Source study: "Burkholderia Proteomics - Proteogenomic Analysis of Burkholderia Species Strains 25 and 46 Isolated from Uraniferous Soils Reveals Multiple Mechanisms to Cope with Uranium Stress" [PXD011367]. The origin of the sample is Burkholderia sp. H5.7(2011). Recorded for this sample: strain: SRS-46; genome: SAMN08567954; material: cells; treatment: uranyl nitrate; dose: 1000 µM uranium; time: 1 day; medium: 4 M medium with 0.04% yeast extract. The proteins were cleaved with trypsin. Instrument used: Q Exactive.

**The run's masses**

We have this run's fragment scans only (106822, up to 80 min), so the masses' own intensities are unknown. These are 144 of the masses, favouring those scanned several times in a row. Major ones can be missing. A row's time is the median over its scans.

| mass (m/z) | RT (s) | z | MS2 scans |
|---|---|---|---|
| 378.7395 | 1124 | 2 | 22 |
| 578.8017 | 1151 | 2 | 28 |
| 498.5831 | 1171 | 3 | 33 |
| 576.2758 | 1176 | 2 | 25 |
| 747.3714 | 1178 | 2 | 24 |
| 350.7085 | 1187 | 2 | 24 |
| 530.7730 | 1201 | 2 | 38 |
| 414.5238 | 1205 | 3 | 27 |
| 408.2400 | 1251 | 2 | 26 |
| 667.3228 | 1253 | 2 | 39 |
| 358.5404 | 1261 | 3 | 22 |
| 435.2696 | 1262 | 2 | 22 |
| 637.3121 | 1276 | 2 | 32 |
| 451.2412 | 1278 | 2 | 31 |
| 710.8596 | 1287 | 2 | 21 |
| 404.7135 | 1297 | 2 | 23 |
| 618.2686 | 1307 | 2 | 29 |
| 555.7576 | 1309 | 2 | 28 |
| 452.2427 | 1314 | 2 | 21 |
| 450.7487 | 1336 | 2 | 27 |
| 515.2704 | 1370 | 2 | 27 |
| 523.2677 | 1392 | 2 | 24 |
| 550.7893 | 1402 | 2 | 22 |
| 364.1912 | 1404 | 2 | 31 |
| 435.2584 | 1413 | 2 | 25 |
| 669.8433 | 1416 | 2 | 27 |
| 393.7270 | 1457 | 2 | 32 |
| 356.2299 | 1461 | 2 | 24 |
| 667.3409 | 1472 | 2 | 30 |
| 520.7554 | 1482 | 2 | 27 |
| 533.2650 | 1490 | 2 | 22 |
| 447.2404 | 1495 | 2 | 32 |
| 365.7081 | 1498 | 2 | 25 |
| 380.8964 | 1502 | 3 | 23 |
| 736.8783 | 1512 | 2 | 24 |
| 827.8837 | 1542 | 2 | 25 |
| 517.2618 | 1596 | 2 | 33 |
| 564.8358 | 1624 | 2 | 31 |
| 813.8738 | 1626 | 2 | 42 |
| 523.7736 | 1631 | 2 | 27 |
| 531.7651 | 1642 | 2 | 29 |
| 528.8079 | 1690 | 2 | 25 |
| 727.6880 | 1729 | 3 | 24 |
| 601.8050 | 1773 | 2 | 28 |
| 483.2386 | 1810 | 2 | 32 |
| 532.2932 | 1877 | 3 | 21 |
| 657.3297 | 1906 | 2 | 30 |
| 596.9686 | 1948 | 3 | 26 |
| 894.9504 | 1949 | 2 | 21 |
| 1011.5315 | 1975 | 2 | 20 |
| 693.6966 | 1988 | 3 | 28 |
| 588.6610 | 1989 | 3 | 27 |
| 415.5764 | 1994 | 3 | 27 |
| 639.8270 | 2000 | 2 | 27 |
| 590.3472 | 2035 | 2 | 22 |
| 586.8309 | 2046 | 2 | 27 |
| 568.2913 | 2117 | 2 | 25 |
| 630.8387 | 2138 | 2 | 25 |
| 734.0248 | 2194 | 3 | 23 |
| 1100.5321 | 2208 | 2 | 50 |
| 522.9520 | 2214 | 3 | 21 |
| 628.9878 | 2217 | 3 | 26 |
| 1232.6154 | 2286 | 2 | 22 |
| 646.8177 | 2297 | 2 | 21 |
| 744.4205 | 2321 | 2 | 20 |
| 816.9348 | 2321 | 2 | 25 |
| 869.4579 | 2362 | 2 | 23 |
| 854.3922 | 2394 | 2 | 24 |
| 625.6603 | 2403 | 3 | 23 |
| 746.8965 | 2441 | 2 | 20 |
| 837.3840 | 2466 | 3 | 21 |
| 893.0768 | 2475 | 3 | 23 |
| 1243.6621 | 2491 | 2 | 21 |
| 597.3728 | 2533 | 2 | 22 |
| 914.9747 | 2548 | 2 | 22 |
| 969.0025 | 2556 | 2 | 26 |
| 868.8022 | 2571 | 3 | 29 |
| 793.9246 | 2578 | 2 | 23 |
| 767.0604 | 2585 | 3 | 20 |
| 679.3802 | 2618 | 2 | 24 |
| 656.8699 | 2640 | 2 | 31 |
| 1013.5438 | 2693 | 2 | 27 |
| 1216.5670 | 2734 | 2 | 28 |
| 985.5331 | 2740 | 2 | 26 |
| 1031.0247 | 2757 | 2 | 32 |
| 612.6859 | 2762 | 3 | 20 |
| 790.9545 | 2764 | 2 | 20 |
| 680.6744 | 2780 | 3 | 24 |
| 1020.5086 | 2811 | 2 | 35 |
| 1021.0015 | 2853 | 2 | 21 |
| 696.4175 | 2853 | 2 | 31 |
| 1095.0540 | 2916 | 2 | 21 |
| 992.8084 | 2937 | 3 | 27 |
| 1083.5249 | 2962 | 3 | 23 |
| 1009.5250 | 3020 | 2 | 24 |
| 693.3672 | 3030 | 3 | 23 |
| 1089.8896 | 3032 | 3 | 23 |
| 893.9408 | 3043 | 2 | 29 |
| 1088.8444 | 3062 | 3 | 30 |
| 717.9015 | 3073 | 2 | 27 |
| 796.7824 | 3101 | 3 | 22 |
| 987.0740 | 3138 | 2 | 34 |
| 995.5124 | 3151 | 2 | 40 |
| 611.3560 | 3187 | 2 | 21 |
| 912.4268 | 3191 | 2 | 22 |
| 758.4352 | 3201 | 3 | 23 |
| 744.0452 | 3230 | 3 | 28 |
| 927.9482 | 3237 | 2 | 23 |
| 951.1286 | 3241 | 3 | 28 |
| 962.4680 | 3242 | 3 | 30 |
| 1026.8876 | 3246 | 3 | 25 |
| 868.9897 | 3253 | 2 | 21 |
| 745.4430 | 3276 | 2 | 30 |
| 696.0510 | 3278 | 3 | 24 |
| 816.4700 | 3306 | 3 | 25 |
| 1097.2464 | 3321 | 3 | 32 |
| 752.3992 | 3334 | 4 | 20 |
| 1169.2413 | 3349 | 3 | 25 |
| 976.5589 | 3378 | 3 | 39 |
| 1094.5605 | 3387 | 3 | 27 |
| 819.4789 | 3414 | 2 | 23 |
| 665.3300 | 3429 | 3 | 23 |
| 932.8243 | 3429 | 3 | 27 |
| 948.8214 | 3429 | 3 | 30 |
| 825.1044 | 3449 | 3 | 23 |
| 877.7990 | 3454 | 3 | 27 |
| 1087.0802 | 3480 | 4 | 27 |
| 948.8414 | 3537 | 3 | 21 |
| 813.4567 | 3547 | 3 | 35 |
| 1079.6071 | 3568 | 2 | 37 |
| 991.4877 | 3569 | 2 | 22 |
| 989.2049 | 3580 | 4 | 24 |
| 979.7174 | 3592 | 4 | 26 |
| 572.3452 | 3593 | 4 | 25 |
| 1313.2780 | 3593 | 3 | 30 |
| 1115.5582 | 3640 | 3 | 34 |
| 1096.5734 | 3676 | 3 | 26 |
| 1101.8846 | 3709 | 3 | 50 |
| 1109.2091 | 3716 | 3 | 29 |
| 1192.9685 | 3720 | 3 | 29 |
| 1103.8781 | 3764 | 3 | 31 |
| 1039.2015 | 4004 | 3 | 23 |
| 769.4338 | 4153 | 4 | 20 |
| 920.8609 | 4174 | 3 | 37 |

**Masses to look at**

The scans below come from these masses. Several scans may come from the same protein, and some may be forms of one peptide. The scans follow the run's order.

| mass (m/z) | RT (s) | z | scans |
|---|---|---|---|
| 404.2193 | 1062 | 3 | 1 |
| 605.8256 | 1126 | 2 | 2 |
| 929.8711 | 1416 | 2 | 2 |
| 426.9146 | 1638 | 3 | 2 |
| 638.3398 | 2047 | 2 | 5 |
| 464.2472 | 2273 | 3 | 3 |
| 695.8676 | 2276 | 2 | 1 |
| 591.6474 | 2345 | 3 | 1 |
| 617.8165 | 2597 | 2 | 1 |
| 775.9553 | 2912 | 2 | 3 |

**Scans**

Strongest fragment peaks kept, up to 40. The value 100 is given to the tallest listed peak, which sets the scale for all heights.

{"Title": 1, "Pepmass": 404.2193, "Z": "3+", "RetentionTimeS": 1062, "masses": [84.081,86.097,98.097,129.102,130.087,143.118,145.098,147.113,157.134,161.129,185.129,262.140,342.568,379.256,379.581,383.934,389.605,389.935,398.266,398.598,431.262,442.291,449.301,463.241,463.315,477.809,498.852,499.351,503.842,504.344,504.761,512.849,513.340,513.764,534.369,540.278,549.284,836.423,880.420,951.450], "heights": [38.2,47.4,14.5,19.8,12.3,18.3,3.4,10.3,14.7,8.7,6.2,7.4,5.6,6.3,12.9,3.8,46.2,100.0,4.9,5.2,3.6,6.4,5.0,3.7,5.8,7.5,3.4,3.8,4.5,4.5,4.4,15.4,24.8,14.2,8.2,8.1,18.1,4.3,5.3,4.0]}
Proposed peptide: LATTDRYKDK (very strong)
Protein: Single-stranded DNA-binding protein (WL73_05325, A0A107ERP6, Burkholderia ubonensis)
Fragment assignments:
  147.113 y1 +K
  262.140 y2 +D
  463.241 y7^2
  513.764 y8^2 +T
  549.284 y9^2 +A
  185.129 b2 +LA
  129.102 y1-H2O
  130.087 y1-NH3
  504.761 y8-H2O^2
  540.278 y9-H2O^2
  157.134 a2
  84.081 imm K-NH3
  86.097 imm L/I

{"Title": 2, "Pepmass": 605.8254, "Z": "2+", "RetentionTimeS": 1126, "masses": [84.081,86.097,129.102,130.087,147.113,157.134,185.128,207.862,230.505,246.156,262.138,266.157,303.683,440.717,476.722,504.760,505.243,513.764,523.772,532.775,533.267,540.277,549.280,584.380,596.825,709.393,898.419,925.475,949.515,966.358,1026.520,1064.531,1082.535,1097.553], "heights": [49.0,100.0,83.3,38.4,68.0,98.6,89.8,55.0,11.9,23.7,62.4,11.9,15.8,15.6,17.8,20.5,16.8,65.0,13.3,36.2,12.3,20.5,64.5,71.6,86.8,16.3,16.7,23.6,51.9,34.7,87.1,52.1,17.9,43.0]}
Same neutral mass as scan 1, at another charge. Shared peaks include that scan's b2, y1, y2, y8^2 and y9^2.
Proposed peptide: LATTDRYKDK (very strong)
Protein: Single-stranded DNA-binding protein (WL73_05325, A0A107ERP6, Burkholderia ubonensis)
Fragment assignments:
  147.113 y1 +K
  262.138 y2 +D
  709.393 y5 +RYK
  925.475 y7 +TD
  1026.520 y8 +T
  513.764 y8^2
  1097.553 y9 +A
  549.280 y9^2
  185.128 b2 +LA
  949.515 b8
  1064.531 b9 +D
  532.775 b9^2
  129.102 y1-H2O
  130.087 y1-NH3
  504.760 y8-H2O^2
  505.243 y8-NH3^2
  540.277 y9-H2O^2
  523.772 b9-H2O^2
  157.134 a2
  596.825 precursor-H2O^2
  84.081 imm K-NH3
  86.097 imm L/I

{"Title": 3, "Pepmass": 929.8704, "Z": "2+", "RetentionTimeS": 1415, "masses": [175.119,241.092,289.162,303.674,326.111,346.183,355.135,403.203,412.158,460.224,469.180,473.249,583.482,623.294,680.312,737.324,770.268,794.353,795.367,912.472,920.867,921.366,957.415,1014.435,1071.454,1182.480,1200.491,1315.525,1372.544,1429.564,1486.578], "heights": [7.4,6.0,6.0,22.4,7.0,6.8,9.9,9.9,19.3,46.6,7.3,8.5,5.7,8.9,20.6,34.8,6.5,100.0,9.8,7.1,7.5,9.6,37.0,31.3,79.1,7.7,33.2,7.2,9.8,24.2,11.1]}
Proposed peptide: GGSGGGGGGDEGGYGGGYGGGGGR (very strong)
Protein: Single-stranded DNA-binding protein (WL73_05325, A0A107ERP6, Burkholderia ubonensis)
Fragment assignments:
  175.119 y1 +R
  289.162 y3 +GG
  346.183 y4 +G
  403.203 y5 +G
  460.224 y6 +G
  623.294 y7 +Y
  680.312 y8 +G
  737.324 y9 +G
  794.353 y10 +G
  957.415 y11 +Y
  1014.435 y12 +G
  1071.454 y13 +G
  1200.491 y14 +E
  1315.525 y15 +D
  1372.544 y16 +G
  1429.564 y17 +G
  1486.578 y18 +G
  1182.480 y14-H2O
  241.092 b4-H2O
  355.135 b6-H2O
  412.158 b7-H2O
  469.180 b8-H2O
  770.268 b11-H2O
  920.867 precursor-H2O^2
  921.366 precursor-NH3^2

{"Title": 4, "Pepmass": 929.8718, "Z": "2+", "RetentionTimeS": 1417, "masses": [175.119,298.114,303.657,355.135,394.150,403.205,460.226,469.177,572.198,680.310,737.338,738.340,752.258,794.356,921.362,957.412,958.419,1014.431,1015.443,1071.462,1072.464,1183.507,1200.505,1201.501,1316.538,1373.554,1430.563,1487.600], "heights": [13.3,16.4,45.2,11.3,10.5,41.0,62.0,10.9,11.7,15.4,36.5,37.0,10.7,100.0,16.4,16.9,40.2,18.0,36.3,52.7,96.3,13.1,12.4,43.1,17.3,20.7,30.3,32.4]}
The same precursor as scan 3 and at about the same time. Recurring here: that scan's y6, y8, y9, y10, y11, y12, y13 and y14.
Proposed peptide: GGSGGGGGGDEGGYGGGYGGGGGR (strong)
Protein: Single-stranded DNA-binding protein (WL73_05325, A0A107ERP6, Burkholderia ubonensis)
Fragment assignments:
  175.119 y1 +R
  403.205 y5
  460.226 y6 +G
  680.310 y8 +GY
  737.338 y9 +G
  794.356 y10 +G
  957.412 y11 +Y
  1014.431 y12 +G
  1071.462 y13 +G
  1200.505 y14 +E
  298.114 b5-H2O
  355.135 b6-H2O
  469.177 b8-H2O
  921.362 precursor-NH3^2

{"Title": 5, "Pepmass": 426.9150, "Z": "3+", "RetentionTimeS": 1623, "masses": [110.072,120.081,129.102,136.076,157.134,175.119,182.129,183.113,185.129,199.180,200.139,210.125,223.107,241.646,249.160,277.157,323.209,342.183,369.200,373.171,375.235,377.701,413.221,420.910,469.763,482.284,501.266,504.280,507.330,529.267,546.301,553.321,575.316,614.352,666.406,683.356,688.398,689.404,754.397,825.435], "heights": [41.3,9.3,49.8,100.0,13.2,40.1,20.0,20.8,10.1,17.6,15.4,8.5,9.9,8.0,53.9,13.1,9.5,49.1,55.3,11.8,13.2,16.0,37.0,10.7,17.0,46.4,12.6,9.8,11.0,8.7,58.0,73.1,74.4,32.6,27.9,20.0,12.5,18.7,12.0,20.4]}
Proposed peptide: QVLIAAHGNSLR (very strong)
Protein: 2,3-bisphosphoglycerate-dependent phosphoglycerate mutase (gpmA, A0A0J5WZM1, Burkholderia cepacia)
Fragment assignments:
  175.119 y1 +R
  375.235 y3 +SL
  546.301 y5 +GN
  683.356 y6 +H
  342.183 y6^2
  754.397 y7 +A
  377.701 y7^2
  825.435 y8 +A
  413.221 y8^2
  469.763 y9^2 +I
  210.125 b2-H2O
  323.209 b3-H2O
  507.330 b5-H2O
  200.139 a2
  420.910 precursor-H2O^3
  110.072 imm H
Probably mixed in: IKDTGVIALGHR (3+), giving y3 369.200, y4 482.284, y5 553.321, b6 614.352, y6 666.406

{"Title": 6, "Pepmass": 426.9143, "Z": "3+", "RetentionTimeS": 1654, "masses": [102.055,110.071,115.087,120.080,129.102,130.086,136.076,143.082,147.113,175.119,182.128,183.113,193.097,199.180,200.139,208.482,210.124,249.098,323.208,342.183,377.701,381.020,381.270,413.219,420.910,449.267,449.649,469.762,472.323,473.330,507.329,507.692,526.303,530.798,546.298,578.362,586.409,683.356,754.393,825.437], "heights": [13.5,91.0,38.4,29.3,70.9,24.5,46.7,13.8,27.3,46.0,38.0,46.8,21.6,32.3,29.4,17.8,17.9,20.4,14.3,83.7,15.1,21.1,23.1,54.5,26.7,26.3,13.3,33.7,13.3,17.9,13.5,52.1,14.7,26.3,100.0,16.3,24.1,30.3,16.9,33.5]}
The same precursor as scan 5. Recurring here: that scan's y5, y6, y6^2, y7, y7^2, y8, y8^2 and y9^2.
Proposed peptide: QVLIAAHGNSLR (very strong)
Protein: 2,3-bisphosphoglycerate-dependent phosphoglycerate mutase (gpmA, A0A0J5WZM1, Burkholderia cepacia)
Fragment assignments:
  175.119 y1 +R
  546.298 y5
  683.356 y6 +H
  342.183 y6^2
  754.393 y7 +A
  377.701 y7^2
  825.437 y8 +A
  413.219 y8^2
  469.762 y9^2 +I
  526.303 y10^2 +L
  210.124 b2-H2O
  323.208 b3-H2O
  507.329 b5-H2O
  578.362 b6-H2O
  200.139 a2
  420.910 precursor-H2O^3
  115.087 internal-AA-CO
  143.082 internal-AA
  110.071 imm H

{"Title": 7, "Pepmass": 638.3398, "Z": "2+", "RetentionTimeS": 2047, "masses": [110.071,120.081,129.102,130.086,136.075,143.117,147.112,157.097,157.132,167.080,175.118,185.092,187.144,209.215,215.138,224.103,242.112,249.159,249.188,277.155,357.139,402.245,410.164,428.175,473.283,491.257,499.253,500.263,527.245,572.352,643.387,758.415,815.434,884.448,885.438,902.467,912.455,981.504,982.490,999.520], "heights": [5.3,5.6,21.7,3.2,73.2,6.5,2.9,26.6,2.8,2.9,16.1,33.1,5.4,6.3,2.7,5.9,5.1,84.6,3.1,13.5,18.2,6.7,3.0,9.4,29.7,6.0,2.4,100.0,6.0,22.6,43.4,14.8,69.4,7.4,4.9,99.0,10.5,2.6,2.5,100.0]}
Proposed peptide: YLPSGDAVANIR (very strong)
Protein: Single-stranded DNA-binding protein (WL73_05325, A0A107ERP6, Burkholderia ubonensis)
Fragment assignments:
  175.118 y1 +R
  402.245 y3 +NI
  473.283 y4 +A
  572.352 y5 +V
  643.387 y6 +A
  758.415 y7 +D
  815.434 y8 +G
  902.467 y9 +S
  999.520 y10 +P
  500.263 y10^2
  277.155 b2 +YL
  885.438 y9-NH3
  981.504 y10-H2O
  982.490 y10-NH3
  491.257 y10-H2O^2
  249.159 a2
  157.097 internal-PS-CO
  167.080 internal-PS-H2O
  185.092 internal-PS
  224.103 internal-PSG-H2O
  242.112 internal-PSG
  357.139 internal-PSGD
  428.175 internal-PSGDA
  527.245 internal-PSGDAV
  136.075 imm Y

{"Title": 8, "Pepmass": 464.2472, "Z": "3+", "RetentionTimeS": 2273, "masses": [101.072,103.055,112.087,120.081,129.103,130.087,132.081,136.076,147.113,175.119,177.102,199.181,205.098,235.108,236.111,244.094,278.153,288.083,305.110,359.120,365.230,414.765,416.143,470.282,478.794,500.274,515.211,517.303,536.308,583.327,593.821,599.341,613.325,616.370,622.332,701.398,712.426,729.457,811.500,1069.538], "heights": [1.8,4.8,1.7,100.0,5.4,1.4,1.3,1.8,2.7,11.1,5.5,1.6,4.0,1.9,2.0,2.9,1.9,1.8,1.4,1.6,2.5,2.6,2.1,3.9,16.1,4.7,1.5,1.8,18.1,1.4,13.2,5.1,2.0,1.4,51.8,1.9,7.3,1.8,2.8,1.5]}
Proposed peptide: FGDDQVLVWRR (very strong)
Protein: 2,3-bisphosphoglycerate-dependent phosphoglycerate mutase (gpmA, A0A0J5WZM1, Burkholderia cepacia)
Fragment assignments:
  175.119 y1 +R
  517.303 y3 +WR
  616.370 y4 +V
  729.457 y5 +L
  365.230 y5^2
  414.765 y6^2 +V
  478.794 y7^2 +Q
  536.308 y8^2 +D
  593.821 y9^2 +D
  622.332 y10^2 +G
  205.098 b2 +FG
  500.274 y3-NH3
  599.341 y4-NH3
  712.426 y5-NH3
  811.500 y6-NH3
  470.282 y7-NH3^2
  613.325 y10-H2O^2
  177.102 a2
  244.094 internal-DQ
  288.083 internal-GDD
  359.120 internal-DDQ
  416.143 internal-GDDQ
  101.072 imm Q
  112.087 imm R-NH3
  120.081 imm F

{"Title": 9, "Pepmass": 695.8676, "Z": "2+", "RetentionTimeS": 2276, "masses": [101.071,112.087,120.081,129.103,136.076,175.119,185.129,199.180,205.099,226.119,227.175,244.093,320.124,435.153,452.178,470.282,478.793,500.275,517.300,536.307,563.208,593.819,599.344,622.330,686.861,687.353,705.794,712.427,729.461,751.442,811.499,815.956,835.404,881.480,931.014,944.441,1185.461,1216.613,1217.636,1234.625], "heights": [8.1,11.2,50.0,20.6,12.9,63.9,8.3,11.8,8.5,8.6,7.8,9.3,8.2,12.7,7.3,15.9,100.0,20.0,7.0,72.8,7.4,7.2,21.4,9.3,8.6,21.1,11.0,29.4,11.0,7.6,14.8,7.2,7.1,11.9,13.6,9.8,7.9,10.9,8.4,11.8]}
Same neutral mass as scan 8, at another charge and at about the same time. Recurring here: scan 8's b2, y1, y3, y5, y7^2, y8^2, y9^2 and y10^2.
Proposed peptide: FGDDQVLVWRR (very strong)
Protein: 2,3-bisphosphoglycerate-dependent phosphoglycerate mutase (gpmA, A0A0J5WZM1, Burkholderia cepacia)
Fragment assignments:
  175.119 y1 +R
  517.300 y3 +WR
  729.461 y5 +LV
  478.793 y7^2 +QV
  536.307 y8^2 +D
  593.819 y9^2 +D
  622.330 y10^2 +G
  205.099 b2 +FG
  320.124 b3 +D
  435.153 b4 +D
  563.208 b5 +Q
  1216.613 b10
  500.275 y3-NH3
  599.344 y4-NH3
  712.427 y5-NH3
  811.499 y6-NH3
  470.282 y7-NH3^2
  686.861 precursor-H2O^2
  687.353 precursor-NH3^2
  244.093 internal-DQ
  101.071 imm Q
  112.087 imm R-NH3
  120.081 imm F

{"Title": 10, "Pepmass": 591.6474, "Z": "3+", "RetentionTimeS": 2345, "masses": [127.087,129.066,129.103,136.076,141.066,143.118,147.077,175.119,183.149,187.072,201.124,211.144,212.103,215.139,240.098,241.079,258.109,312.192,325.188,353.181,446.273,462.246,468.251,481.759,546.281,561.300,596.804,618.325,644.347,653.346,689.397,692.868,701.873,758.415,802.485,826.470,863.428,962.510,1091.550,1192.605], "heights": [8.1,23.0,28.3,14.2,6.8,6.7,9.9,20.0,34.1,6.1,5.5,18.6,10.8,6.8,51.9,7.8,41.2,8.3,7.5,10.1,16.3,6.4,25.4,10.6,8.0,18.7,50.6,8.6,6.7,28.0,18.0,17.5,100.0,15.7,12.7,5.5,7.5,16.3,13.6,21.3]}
Proposed peptide: EQLPLTEC[+57.0215]LKDTVAR (very strong)
Protein: 2,3-bisphosphoglycerate-dependent phosphoglycerate mutase (gpmA, A0A0J5WZM1, Burkholderia cepacia)
Fragment assignments:
  175.119 y1 +R
  446.273 y4 +TVA
  561.300 y5 +D
  689.397 y6 +K
  802.485 y7 +L
  962.510 y8 +C[+57.0215]
  481.759 y8^2
  1091.550 y9 +E
  546.281 y9^2
  1192.605 y10 +T
  596.804 y10^2
  653.346 y11^2 +L
  701.873 y12^2 +P
  758.415 y13^2 +L
  258.109 b2 +EQ
  468.251 b4 +LP
  644.347 y11-H2O^2
  692.868 y12-H2O^2
  240.098 b2-H2O
  353.181 b3-H2O
  183.149 internal-LP-CO
  201.124 internal-TV
  211.144 internal-LP
  215.139 internal-LT
  312.192 internal-PLT

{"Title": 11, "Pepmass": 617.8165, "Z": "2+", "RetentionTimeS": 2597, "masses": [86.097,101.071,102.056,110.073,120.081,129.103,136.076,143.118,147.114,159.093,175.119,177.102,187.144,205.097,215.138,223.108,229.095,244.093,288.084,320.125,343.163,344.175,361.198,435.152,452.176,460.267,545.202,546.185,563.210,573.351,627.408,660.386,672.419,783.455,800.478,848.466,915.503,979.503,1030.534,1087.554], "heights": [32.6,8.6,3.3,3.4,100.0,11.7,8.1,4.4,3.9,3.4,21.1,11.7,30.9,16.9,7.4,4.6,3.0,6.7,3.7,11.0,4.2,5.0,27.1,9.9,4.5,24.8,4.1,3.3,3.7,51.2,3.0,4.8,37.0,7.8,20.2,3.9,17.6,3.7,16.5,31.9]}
Compared with scan 8, this peptide measures about 156.10 Da lighter. Shared peaks include that scan's b2 and y1. Moved by the same mass: that scan's y3 to 361.198 (y2 here), y4 to 460.267 (y3 here), y5 to 573.351 (y4 here).
Proposed peptide: FGDDQVLVWR (very strong)
Protein: 2,3-bisphosphoglycerate-dependent phosphoglycerate mutase (gpmA, A0A0J5WZM1, Burkholderia cepacia)
Fragment assignments:
  175.119 y1 +R
  361.198 y2 +W
  460.267 y3 +V
  573.351 y4 +L
  672.419 y5 +V
  800.478 y6 +Q
  915.503 y7 +D
  1030.534 y8 +D
  1087.554 y9 +G
  205.097 b2 +FG
  320.125 b3 +D
  435.152 b4 +D
  563.210 b5 +Q
  344.175 y2-NH3
  783.455 y6-NH3
  545.202 b5-H2O
  546.185 b5-NH3
  177.102 a2
  244.093 internal-DQ
  288.084 internal-GDD
  343.163 internal-DQV
  86.097 imm L/I
  101.071 imm Q
  120.081 imm F
  159.093 imm W

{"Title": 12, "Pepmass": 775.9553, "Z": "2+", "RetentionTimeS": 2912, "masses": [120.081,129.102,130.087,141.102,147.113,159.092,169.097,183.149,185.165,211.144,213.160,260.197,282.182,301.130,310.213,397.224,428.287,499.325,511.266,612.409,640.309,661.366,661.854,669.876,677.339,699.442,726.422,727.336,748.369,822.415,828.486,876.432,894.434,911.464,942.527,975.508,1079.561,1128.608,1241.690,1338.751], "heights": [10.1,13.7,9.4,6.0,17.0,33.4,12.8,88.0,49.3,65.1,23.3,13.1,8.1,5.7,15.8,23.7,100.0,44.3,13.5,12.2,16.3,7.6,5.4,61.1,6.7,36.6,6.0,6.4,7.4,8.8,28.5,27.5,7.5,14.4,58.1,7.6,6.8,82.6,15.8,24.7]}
Proposed peptide: VLPLWNESIAPAIK (very strong)
Protein: a variant or close relative of 2,3-bisphosphoglycerate-dependent phosphoglycerate mutase (gpmA, A0A0J5WZM1, Burkholderia cepacia)
Fragment assignments:
  147.113 y1 +K
  260.197 y2 +I
  428.287 y4 +PA
  499.325 y5 +A
  612.409 y6 +I
  699.442 y7 +S
  828.486 y8 +E
  942.527 y9 +N
  1128.608 y10 +W
  1241.690 y11 +L
  1338.751 y12 +P
  669.876 y12^2
  726.422 y13^2 +L
  213.160 b2 +VL
  310.213 b3 +P
  129.102 y1-H2O
  130.087 y1-NH3
  661.366 y12-NH3^2
  185.165 a2
  141.102 internal-AP-CO
  169.097 internal-AP
  183.149 internal-LP-CO
  211.144 internal-LP
  282.182 internal-IAP
  301.130 internal-WN
  397.224 internal-PLW
  511.266 internal-PLWN
  640.309 internal-PLWNE
  159.092 imm W

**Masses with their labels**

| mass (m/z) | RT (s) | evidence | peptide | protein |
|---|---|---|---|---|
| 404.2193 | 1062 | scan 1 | LATTDRYKDK | Single-stranded DNA-binding protein (A0A107ERP6) |
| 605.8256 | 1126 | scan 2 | LATTDRYKDK | Single-stranded DNA-binding protein (A0A107ERP6) |
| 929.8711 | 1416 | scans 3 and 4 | GGSGGGGGGDEGGYGGGYGGGGGR | Single-stranded DNA-binding protein (A0A107ERP6) |
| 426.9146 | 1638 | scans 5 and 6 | QVLIAAHGNSLR | gpmA |
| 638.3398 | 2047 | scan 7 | YLPSGDAVANIR | Single-stranded DNA-binding protein (A0A107ERP6) |
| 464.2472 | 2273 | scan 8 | FGDDQVLVWRR | gpmA |
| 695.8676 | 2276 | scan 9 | FGDDQVLVWRR | gpmA |
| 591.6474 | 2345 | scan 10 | EQLPLTEC[+57.0215]LKDTVAR | gpmA |
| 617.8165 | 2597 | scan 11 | FGDDQVLVWR | gpmA |
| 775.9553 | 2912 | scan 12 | VLPLWNESIAPAIK | a variant or close relative of gpmA |

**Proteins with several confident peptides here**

- Scans 1, 2, 3, 4 and 7: 3 peptides of Single-stranded DNA-binding protein (WL73_05325, A0A107ERP6, Burkholderia ubonensis). These scans cover residues 21-42 and 112-135 of its 183 residues.
- Scans 5, 6, 8, 9, 10, 11 and 12: 5 peptides of 2,3-bisphosphoglycerate-dependent phosphoglycerate mutase (gpmA, A0A0J5WZM1, Burkholderia cepacia) or of its close relatives.